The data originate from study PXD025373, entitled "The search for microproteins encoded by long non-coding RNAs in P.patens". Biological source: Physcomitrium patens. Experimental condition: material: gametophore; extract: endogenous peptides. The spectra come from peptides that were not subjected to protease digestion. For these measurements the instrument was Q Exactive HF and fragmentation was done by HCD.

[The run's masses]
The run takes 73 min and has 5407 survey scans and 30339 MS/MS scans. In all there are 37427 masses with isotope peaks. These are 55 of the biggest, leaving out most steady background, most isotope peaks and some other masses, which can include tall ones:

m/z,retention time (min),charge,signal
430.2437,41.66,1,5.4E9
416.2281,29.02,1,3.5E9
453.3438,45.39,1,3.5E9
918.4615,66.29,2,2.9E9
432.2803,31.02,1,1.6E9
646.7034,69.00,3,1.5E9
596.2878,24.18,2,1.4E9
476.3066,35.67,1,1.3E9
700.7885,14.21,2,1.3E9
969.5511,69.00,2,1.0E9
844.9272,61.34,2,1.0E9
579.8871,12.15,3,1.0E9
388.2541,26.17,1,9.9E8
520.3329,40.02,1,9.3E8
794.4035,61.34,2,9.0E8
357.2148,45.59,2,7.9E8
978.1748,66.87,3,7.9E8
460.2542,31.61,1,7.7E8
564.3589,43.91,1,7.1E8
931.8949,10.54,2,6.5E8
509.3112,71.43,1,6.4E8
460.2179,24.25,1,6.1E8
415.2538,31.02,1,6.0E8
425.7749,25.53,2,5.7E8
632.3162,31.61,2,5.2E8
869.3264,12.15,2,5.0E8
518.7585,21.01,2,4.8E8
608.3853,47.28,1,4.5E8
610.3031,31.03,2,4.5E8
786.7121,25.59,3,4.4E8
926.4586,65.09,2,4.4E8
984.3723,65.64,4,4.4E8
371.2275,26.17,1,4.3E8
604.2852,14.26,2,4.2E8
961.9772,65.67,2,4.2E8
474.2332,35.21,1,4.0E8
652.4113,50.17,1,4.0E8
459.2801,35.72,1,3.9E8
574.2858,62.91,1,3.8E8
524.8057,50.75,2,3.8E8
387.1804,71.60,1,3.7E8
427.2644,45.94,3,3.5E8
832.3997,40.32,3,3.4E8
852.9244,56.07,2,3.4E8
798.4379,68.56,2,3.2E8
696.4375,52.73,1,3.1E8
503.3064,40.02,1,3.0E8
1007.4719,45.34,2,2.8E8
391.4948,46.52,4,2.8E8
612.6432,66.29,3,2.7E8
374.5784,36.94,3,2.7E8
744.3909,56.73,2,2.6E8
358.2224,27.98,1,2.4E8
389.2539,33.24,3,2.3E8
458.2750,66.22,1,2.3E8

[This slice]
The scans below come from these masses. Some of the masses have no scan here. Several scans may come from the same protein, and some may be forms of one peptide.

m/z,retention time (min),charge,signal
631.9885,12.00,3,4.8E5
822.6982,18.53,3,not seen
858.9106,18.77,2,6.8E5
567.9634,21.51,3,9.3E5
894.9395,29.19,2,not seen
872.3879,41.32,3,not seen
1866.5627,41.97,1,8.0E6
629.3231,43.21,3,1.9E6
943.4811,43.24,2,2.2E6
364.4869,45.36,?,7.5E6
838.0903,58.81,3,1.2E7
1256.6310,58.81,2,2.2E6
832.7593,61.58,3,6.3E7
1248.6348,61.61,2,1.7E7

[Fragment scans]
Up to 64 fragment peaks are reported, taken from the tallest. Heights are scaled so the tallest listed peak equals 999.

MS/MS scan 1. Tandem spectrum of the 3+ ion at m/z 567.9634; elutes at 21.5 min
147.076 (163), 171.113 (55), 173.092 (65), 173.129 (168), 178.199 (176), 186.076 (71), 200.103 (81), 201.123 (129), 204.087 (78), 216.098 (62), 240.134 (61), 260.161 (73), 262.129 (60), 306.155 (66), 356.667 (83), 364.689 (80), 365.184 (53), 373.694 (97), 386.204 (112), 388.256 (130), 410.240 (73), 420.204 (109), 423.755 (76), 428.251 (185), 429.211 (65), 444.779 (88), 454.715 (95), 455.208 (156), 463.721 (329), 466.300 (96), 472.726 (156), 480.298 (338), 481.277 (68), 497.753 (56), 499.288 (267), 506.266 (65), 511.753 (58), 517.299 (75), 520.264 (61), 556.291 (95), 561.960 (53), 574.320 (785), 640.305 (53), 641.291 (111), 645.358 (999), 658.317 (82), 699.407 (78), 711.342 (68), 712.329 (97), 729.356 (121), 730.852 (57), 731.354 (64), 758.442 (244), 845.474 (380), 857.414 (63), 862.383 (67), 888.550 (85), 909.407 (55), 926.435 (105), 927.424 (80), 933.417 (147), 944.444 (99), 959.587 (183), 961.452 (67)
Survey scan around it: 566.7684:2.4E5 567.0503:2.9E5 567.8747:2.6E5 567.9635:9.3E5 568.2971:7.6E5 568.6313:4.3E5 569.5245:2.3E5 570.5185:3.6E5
Potential peptides:
1) QDKASQAQSLAGEKLQ	99%
Protein: Uncharacterized protein (LOC112290713, A9S6V7)
Peak assignments:
147.08  y1
173.13  int(SL-CO)
200.10  int(QA)
201.12  int(SL)
216.10  a2
260.16  y2
356.67  b7-NH3(2+)
365.18  b7(2+)
386.20  int(AGEK)
388.26  y3
420.20  b8-H2O(2+)
428.25  int(GEKL)
429.21  b8(2+)
463.72  b9-H2O(2+)
472.73  b9(2+)
499.29  y4-H2O
517.30  y4
520.26  b10-H2O(2+)
561.96  prec-H2O(3+)
574.32  y5
640.31  b6-H2O
641.29  b6-NH3
645.36  y6
658.32  b6
711.34  b7-H2O
712.33  b7-NH3
729.36  b7
758.44  y7
845.47  y8
857.41  b8
926.44  b9-H2O
927.42  b9-NH3
944.44  b9

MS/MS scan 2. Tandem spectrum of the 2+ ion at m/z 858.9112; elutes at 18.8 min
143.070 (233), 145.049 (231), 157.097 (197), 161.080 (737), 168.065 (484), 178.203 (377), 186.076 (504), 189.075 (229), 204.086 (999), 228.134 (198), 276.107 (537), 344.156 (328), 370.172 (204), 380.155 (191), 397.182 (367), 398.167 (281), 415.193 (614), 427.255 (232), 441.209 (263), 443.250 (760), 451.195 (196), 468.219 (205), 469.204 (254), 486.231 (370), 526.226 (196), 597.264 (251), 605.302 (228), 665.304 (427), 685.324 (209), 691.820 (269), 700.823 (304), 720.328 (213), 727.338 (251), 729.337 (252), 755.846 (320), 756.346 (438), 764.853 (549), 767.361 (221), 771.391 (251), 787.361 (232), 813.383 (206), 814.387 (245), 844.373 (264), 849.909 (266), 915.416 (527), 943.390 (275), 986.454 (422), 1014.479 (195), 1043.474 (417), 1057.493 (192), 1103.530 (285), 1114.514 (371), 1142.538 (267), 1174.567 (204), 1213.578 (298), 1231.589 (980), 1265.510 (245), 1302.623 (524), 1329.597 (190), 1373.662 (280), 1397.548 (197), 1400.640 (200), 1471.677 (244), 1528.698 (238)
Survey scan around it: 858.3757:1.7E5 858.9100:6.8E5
Potential peptides:
1) ASANAAGAAQDKASDAAGVA	99%
Protein: Uncharacterized protein (LOC112290713, A9S6V7)
Peak assignments:
157.10  int(GV)
228.13  y3-H2O
344.16  b4
397.18  b5-H2O
398.17  b5-NH3
415.19  b5
468.22  b6-H2O
469.20  b6-NH3
486.23  b6
526.23  b7-NH3
597.26  b8-NH3
665.30  b15(2+)
685.32  b9
691.82  b16-H2O(2+)
700.82  b16(2+)
727.34  b17-H2O(2+)
755.85  b18-H2O(2+)
756.35  b18-NH3(2+)
764.85  b18(2+)
813.38  b10
814.39  b19(2+)
849.91  prec-H2O(2+)
1014.48  y11-H2O
1103.53  y12
1174.57  y13
1213.58  y14-H2O
1231.59  y14
1302.62  y15
1329.60  b15
1373.66  y16
1400.64  b16
1471.68  b17
1528.70  b18

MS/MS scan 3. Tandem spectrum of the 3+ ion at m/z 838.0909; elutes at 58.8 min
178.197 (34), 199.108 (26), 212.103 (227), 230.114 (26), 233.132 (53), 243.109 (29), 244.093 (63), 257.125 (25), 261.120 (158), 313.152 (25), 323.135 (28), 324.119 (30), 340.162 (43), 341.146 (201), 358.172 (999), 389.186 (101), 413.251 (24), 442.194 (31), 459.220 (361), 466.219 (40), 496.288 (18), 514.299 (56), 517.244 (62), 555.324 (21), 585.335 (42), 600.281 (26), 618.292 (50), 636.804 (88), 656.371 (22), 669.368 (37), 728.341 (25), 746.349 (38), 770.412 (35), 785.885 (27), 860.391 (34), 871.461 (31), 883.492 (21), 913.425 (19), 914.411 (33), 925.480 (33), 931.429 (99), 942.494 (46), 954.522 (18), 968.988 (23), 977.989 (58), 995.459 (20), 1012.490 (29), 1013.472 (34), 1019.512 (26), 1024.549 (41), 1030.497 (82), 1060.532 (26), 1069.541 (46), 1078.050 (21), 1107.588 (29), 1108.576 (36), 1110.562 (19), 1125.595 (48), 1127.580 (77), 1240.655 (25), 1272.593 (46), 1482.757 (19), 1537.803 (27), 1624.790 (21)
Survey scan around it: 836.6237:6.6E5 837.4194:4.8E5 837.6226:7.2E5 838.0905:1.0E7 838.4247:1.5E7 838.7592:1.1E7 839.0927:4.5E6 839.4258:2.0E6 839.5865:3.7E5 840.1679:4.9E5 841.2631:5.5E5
Potential peptides:
1) M(ox)LQQTQNAVGNALNAAKNAVTPNQ	99%
Protein: Uncharacterized protein (LOC112290713, A9S6V7)
Peak assignments:
199.11  int(TP)
212.10  int(PN)
230.11  int(QT)
233.13  a2
243.11  y2-H2O
244.09  y2-NH3
257.13  int(QQ)
261.12  y2
313.15  int(TPN)
340.16  y3-H2O
341.15  y3-NH3
358.17  y3
389.19  b3
413.25  int(KNAV)
442.19  y4-NH3
459.22  y4
517.24  b4
600.28  b5-H2O
618.29  b5
728.34  b6-H2O
746.35  b6
860.39  b7
871.46  y8
913.43  b8-H2O
914.41  b8-NH3
925.48  y9-NH3
931.43  b8
942.49  y9
968.99  b19-H2O(2+)
977.99  b19(2+)
1012.49  b9-H2O
1013.47  b9-NH3
1030.50  b9
1069.54  b21-NH3(2+)
1078.05  b21(2+)
1110.56  y11-NH3
1127.58  y11
1240.66  y12
1272.59  b12
1482.76  y15
1624.79  b16-NH3

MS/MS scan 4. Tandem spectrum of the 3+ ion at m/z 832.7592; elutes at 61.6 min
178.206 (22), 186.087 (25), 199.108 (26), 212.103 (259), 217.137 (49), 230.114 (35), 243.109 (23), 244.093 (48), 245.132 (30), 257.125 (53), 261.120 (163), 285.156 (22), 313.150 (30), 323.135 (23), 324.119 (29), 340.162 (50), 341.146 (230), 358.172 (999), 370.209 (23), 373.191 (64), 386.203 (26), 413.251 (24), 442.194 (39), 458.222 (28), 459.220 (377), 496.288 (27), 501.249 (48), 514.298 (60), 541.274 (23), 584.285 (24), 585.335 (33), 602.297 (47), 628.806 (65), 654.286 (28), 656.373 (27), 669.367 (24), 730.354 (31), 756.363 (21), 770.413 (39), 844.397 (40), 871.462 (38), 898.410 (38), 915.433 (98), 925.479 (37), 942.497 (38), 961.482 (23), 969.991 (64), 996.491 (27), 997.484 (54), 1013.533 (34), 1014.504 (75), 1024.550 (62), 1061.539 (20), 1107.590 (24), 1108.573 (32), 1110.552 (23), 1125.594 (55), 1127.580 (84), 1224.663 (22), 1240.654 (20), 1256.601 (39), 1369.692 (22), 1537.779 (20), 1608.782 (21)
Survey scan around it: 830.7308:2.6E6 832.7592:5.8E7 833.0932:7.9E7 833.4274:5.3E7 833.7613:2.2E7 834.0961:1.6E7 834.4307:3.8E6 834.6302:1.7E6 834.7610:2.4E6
Compared with scan 3, the neutral mass is about 16.00 Da lighter. The peaks in common include scan 3's y2, y3, y4, y8, y9, y11 and y12. Moved by the same mass: that scan's b3 to 373.19, b4 to 501.25, b5 to 602.30, b6 to 730.35, b7 to 844.40.
Potential peptides:
1) MLQQTQNAVGNALNAAKNAVTPNQ	99%
Protein: Uncharacterized protein (LOC112290713, A9S6V7)
Peak assignments:
186.09  int(NA)
199.11  int(TP)
212.10  int(PN)
217.14  a2
230.11  int(QT)
243.11  y2-H2O
244.09  y2-NH3
245.13  b2
257.13  int(QQ)
261.12  y2
285.16  int(NAV)
313.15  int(TPN)
340.16  y3-H2O
341.15  y3-NH3
358.17  y3
370.21  int(LQQ)
373.19  b3
386.20  int(NAVT)
413.25  int(KNAV)
442.19  y4-NH3
459.22  y4
501.25  b4
584.29  b5-H2O
602.30  b5
730.35  b6
844.40  b7
871.46  y8
898.41  b8-NH3
915.43  b8
925.48  y9-NH3
942.50  y9
961.48  b19-NH3(2+)
969.99  b19(2+)
996.49  b9-H2O
997.48  b9-NH3
1013.53  y10
1014.50  b9
1061.54  b21-NH3(2+)
1110.55  y11-NH3
1127.58  y11
1240.65  y12
1256.60  b12
1369.69  b13
1608.78  b16-NH3

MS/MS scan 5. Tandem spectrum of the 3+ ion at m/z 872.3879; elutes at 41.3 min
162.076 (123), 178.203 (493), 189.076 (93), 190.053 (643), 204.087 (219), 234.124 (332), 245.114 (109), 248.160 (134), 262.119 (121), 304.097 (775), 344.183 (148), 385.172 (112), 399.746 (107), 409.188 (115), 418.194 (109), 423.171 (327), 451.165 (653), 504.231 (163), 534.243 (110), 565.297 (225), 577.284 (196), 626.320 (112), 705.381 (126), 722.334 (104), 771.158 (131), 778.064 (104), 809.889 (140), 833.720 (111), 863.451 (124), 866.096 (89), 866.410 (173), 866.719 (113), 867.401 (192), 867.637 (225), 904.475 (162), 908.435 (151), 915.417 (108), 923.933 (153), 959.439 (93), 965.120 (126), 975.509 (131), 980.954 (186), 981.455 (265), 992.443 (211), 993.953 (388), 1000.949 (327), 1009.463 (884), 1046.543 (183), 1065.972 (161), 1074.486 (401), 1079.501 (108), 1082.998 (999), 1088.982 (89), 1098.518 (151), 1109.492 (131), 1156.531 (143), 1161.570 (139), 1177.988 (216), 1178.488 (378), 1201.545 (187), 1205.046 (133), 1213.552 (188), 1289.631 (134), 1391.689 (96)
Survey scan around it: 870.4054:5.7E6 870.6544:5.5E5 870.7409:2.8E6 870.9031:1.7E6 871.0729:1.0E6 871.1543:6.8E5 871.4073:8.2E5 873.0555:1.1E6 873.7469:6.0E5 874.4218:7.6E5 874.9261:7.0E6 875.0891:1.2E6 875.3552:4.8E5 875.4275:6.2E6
Potential peptides:
1) (ac)-M(ox)NFFGNNNNNTQDAAAQKAEETK	99%
Protein: Uncharacterized protein (LOC112290713, A9S6V7)
Peak assignments:
190.05  b1
234.12  int(NF-CO)
245.11  y4-NH3(2+)
248.16  y2
262.12  int(NF)
304.10  b2
409.19  int(NFF)
423.17  a3
451.17  b3
577.28  y5
705.38  y6
722.33  y20(3+)
809.89  y15(2+)
866.72  prec-NH3(3+)
904.48  y8
915.42  y17-NH3(2+)
923.93  y17(2+)
975.51  y9
980.95  y18(2+)
981.46  y18(2+) isotope
1000.95  y19-NH3(2+)
1009.46  y19(2+)
1046.54  y10
1074.49  y20-NH3(2+)
1083.00  y20(2+)
1156.53  y21(2+)
1161.57  y11
1205.05  y22-NH3(2+)
1213.55  y22(2+)
1289.63  y12

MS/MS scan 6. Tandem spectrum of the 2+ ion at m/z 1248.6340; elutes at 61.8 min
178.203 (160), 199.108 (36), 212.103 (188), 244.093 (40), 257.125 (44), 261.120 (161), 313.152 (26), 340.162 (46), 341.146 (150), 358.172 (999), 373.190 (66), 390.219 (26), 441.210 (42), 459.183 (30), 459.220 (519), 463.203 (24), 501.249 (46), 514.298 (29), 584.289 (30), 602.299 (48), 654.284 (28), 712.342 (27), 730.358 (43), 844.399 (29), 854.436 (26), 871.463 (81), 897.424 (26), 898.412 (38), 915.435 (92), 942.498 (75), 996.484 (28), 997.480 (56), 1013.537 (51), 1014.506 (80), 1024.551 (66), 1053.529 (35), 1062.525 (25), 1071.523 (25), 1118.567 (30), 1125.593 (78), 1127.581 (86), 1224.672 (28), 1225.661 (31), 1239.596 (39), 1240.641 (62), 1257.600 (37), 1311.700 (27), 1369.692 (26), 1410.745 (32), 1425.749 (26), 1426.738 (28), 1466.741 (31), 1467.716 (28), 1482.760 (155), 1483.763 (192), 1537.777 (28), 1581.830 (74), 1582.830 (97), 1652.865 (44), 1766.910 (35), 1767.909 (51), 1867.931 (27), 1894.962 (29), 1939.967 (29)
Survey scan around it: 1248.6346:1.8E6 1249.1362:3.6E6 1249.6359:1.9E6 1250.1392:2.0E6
Same neutral mass as scan 4, in a different charge state and at about the same time. Shared peaks include that scan's b13, y2, y3, y4, y8, y9, y10 and y11.
Potential peptides:
1) MLQQTQNAVGNALNAAKNAVTPNQ	99%
Protein: Uncharacterized protein (LOC112290713, A9S6V7)
Peak assignments:
199.11  int(TP)
212.10  int(PN)
244.09  y2-NH3
257.13  int(QQ)
261.12  y2
313.15  int(TPN)
340.16  y3-H2O
341.15  y3-NH3
358.17  y3
373.19  b3
441.21  y4-H2O
459.22  y4
501.25  b4
584.29  b5-H2O
602.30  b5
712.34  b6-H2O
730.36  b6
844.40  b7
854.44  y8-NH3
871.46  y8
897.42  b8-H2O
898.41  b8-NH3
915.44  b8
942.50  y9
996.48  b9-H2O
997.48  b9-NH3
1013.54  y10
1014.51  b9
1071.52  b10
1118.57  b22(2+)
1127.58  y11
1311.70  y13
1369.69  b13
1425.75  y14
1482.76  y15
1483.76  y15 isotope
1581.83  y16
1582.83  y16 isotope
1652.87  y17
1766.91  y18
1767.91  y18 isotope
1867.93  b18
1894.96  y19

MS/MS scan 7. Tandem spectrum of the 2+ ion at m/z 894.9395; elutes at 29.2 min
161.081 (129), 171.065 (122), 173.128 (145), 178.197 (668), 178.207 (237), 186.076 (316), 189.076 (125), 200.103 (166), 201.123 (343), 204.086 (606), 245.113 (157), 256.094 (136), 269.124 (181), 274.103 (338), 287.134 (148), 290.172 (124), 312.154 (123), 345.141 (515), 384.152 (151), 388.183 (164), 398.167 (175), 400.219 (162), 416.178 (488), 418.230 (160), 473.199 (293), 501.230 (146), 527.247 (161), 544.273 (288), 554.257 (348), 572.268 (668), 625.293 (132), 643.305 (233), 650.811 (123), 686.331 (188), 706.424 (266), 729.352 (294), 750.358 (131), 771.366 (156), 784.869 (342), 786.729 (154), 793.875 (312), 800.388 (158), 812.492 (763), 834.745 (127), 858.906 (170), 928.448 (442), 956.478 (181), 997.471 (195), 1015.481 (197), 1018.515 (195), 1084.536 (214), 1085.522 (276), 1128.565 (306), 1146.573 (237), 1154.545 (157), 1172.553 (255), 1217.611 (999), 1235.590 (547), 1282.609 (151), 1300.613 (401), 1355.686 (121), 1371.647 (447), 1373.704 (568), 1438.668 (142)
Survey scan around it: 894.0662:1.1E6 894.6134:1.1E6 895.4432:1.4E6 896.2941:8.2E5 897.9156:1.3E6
Potential peptides:
1) ASDAAGVAQDKASQAQSLA	99%
Protein: Uncharacterized protein (LOC112290713, A9S6V7)
Peak assignments:
173.13  int(SL-CO)
200.10  int(AQ)
201.12  int(SL)
256.09  b3-H2O
269.12  int(ASQ-H2O)
274.10  b3
287.13  int(ASQ)
290.17  y3
345.14  b4
388.18  a5
398.17  b5-H2O
400.22  y4-H2O
416.18  b5
418.23  y4
473.20  b6
544.27  a7
554.26  b7-H2O
572.27  b7
625.29  b8-H2O
643.31  b8
650.81  b14(2+)
686.33  b15(2+)
750.36  b16(2+)
771.37  b9
784.87  b17-H2O(2+)
793.88  b17(2+)
1018.52  y10
1085.52  b12
1128.57  y11-H2O
1146.57  y11
1154.55  b13-H2O
1172.55  b13
1217.61  y12
1282.61  b14-H2O
1300.61  b14
1355.69  y14-H2O
1371.65  b15
1373.70  y14

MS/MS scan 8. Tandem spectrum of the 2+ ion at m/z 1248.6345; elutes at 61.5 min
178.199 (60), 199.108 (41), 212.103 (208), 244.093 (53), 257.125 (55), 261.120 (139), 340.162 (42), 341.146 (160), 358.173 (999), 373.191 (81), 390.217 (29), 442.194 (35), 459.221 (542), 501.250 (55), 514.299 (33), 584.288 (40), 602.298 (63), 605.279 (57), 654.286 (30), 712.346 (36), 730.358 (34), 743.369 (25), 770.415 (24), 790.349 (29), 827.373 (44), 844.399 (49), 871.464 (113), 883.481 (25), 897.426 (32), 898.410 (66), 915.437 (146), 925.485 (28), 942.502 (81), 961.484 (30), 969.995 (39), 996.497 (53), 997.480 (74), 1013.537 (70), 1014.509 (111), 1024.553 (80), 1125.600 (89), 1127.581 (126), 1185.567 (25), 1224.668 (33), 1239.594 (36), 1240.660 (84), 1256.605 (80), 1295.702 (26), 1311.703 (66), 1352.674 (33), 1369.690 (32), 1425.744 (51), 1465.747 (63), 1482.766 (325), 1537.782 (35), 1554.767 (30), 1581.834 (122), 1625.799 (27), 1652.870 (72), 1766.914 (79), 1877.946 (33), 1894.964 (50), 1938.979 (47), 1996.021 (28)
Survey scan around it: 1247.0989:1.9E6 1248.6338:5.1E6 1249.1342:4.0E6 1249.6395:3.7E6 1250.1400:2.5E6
Same precursor as scan 6 and at about the same time. Recurring here: scan 6's y11, y13, y14, y15, y16, y17, y18 and y19.
Potential peptides:
1) MLQQTQNAVGNALNAAKNAVTPNQ	99%
Protein: Uncharacterized protein (LOC112290713, A9S6V7)
Peak assignments:
199.11  int(TP)
212.10  int(PN)
244.09  y2-NH3
257.13  int(QQ)
261.12  y2
340.16  y3-H2O
341.15  y3-NH3
358.17  y3
373.19  b3
442.19  y4-NH3
459.22  y4
501.25  b4
584.29  b5-H2O
602.30  b5
712.35  b6-H2O
730.36  b6
743.37  y7
827.37  b7-NH3
844.40  b7
871.46  y8
897.43  b8-H2O
898.41  b8-NH3
915.44  b8
942.50  y9
961.48  b19-NH3(2+)
970.00  b19(2+)
996.50  b9-H2O
997.48  b9-NH3
1013.54  y10
1014.51  b9
1127.58  y11
1185.57  b11
1240.66  y12
1256.61  b12
1311.70  y13
1352.67  b13-NH3
1369.69  b13
1425.74  y14
1482.77  y15
1554.77  b15
1581.83  y16
1625.80  b16
1652.87  y17
1766.91  y18
1877.95  y19-NH3
1894.96  y19
1938.98  b19
1996.02  y20

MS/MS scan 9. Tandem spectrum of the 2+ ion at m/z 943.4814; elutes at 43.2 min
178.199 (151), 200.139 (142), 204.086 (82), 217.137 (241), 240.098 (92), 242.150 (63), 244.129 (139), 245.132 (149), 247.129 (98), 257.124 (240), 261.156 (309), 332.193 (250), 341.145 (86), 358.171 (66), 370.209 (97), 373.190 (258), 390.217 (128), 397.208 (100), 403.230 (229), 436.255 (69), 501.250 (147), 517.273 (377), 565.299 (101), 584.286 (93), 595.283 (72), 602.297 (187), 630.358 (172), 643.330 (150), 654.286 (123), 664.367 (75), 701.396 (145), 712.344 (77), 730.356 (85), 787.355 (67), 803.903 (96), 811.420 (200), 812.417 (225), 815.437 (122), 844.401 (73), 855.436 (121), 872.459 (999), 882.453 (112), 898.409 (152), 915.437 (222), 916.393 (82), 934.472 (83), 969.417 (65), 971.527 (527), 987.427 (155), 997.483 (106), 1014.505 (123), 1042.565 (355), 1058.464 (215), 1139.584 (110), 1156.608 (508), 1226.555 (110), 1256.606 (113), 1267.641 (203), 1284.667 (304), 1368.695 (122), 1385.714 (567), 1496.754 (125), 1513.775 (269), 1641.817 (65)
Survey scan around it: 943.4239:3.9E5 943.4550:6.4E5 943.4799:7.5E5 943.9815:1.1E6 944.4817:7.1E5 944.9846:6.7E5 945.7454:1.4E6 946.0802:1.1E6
Compared with scan 6, the neutral mass is about 610.31 Da lighter. Recurring here: scan 6's b3, b4, b5, b6, b7, b8 and b9. Moved by the same mass: scan 6's y8 to 261.16 (y2 here), y9 to 332.19 (y3 here), y10 to 403.23 (y4 here), y11 to 517.27 (y5 here), y13 to 701.40 (y7 here).
Potential peptides:
1) MLQQTQNAVGNALNAAKN	99%
Protein: Uncharacterized protein (LOC112290713, A9S6V7)
Peak assignments:
200.14  int(AK)
217.14  a2
242.15  int(LQ)
244.13  y2-NH3
245.13  b2
257.12  int(QQ)
261.16  y2
332.19  y3
358.17  int(QQT)
370.21  int(LQQ)
373.19  b3
403.23  y4
501.25  b4
517.27  y5
584.29  b5-H2O
602.30  b5
630.36  y6
701.40  y7
712.34  b6-H2O
730.36  b6
812.42  y16-H2O(2+)
815.44  y8
844.40  b7
855.44  y9-NH3
872.46  y9
898.41  b8-NH3
915.44  b8
934.47  prec-H2O(2+)
971.53  y10
997.48  b9-NH3
1014.51  b9
1042.57  y11
1139.58  y12-NH3
1156.61  y12
1256.61  b12
1267.64  y13-NH3
1284.67  y13
1368.70  y14-NH3
1385.71  y14
1496.75  y15-NH3
1513.78  y15

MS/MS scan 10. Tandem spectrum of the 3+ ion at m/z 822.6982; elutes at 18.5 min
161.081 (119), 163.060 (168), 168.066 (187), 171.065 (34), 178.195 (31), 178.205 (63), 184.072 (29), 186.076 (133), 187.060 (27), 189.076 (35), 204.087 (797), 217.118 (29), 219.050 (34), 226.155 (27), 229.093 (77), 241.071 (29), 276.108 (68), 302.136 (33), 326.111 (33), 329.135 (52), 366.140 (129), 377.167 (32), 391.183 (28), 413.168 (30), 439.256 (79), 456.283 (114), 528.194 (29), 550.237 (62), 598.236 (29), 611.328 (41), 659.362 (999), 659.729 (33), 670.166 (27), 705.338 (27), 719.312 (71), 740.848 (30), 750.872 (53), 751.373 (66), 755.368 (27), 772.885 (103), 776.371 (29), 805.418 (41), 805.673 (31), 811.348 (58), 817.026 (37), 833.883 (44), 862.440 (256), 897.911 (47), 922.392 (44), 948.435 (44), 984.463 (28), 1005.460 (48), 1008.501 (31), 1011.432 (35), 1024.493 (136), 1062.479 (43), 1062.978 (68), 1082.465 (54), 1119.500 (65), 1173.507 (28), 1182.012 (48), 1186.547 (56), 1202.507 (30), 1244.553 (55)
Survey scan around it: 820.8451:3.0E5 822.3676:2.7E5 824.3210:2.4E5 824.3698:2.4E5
Potential peptides:
1) NNNNNTQDAAAQKAEETKASTMD	90%
Protein: Uncharacterized protein (LOC112290713, A9S6V7)
Peak assignments:
229.09  b2
326.11  b3-NH3
705.34  y13(2+)
740.85  y14(2+)
776.37  y15(2+)
817.03  prec-NH3(3+)
833.88  y16(2+)
897.91  y17(2+)
948.44  y18(2+)
1005.46  y19(2+)
1011.43  y9
1062.48  y20(2+)
1062.98  y20(2+) isotope
1082.47  y10
1119.50  y21(2+)

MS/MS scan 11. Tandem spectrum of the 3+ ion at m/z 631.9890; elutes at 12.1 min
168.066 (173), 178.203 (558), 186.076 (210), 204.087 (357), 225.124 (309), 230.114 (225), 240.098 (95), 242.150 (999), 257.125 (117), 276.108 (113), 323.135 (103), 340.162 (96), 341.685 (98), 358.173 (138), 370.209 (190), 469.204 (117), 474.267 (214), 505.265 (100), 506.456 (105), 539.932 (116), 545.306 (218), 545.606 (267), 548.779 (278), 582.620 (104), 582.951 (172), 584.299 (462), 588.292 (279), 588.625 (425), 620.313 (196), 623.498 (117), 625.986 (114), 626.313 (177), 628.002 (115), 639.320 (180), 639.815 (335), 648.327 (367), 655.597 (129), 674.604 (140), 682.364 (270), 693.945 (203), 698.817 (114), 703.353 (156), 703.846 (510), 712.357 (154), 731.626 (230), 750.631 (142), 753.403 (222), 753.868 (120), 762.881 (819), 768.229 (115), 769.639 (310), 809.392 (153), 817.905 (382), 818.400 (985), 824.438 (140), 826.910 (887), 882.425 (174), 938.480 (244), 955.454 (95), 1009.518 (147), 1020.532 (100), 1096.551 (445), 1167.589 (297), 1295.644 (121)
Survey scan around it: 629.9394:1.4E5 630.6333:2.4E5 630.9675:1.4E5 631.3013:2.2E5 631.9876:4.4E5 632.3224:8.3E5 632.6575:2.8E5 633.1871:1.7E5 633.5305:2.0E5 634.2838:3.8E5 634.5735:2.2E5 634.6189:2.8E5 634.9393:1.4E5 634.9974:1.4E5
Potential peptides:
1) LQQTQQASANAAHAAQQK	99%
Protein: Uncharacterized protein (LOC112290713, A9S6V7)
Peak assignments:
225.12  b2-NH3
230.11  int(QT)
242.15  b2
257.13  int(QQ)
340.16  int(QQT-H2O)
341.69  y6(2+)
358.17  int(QQT)
370.21  b3
474.27  y4
505.27  y10(2+)
545.31  y5
548.78  y11(2+)
584.30  y12(2+)
625.99  prec-H2O(3+)
626.31  prec-NH3(3+)
639.32  y13-H2O(2+)
639.82  y13-NH3(2+)
648.33  y13(2+)
682.36  y6
703.35  y14-H2O(2+)
703.85  y14-NH3(2+)
712.36  y14(2+)
753.40  y7
753.87  y15-H2O(2+)
762.88  y15(2+)
817.91  y16-H2O(2+)
818.40  y16-NH3(2+)
824.44  y8
826.91  y16(2+)
882.43  y17-NH3(2+)
938.48  y9
1009.52  y10
1096.55  y11
1167.59  y12
1295.64  y13

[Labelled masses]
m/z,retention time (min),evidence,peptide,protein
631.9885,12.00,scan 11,LQQTQQASANAAHAAQQK,Uncharacterized protein (A9S6V7)
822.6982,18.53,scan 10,NNNNNTQDAAAQKAEETKASTMD,Uncharacterized protein (A9S6V7)
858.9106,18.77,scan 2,ASANAAGAAQDKASDAAGVA,Uncharacterized protein (A9S6V7)
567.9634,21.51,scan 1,QDKASQAQSLAGEKLQ,Uncharacterized protein (A9S6V7)
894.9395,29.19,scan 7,ASDAAGVAQDKASQAQSLA,Uncharacterized protein (A9S6V7)
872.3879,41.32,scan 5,(ac)-M(ox)NFFGNNNNNTQDAAAQKAEETK,Uncharacterized protein (A9S6V7)
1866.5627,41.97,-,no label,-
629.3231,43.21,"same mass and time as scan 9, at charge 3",MLQQTQNAVGNALNAAKN,Uncharacterized protein (A9S6V7)
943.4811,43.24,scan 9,MLQQTQNAVGNALNAAKN,Uncharacterized protein (A9S6V7)
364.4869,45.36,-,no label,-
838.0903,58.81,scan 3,M(ox)LQQTQNAVGNALNAAKNAVTPNQ,Uncharacterized protein (A9S6V7)
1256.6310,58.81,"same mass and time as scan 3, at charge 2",M(ox)LQQTQNAVGNALNAAKNAVTPNQ,Uncharacterized protein (A9S6V7)
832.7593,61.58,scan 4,MLQQTQNAVGNALNAAKNAVTPNQ,Uncharacterized protein (A9S6V7)
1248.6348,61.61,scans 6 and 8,MLQQTQNAVGNALNAAKNAVTPNQ,Uncharacterized protein (A9S6V7)

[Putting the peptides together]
- Scans 1, 2, 3, 4, 5, 6, 7, 8, 9, 10 and 11: 8 peptides of Uncharacterized protein (LOC112290713, A9S6V7). These scans cover residues 1-28, 54-105 and 116-139 of its 139 residues.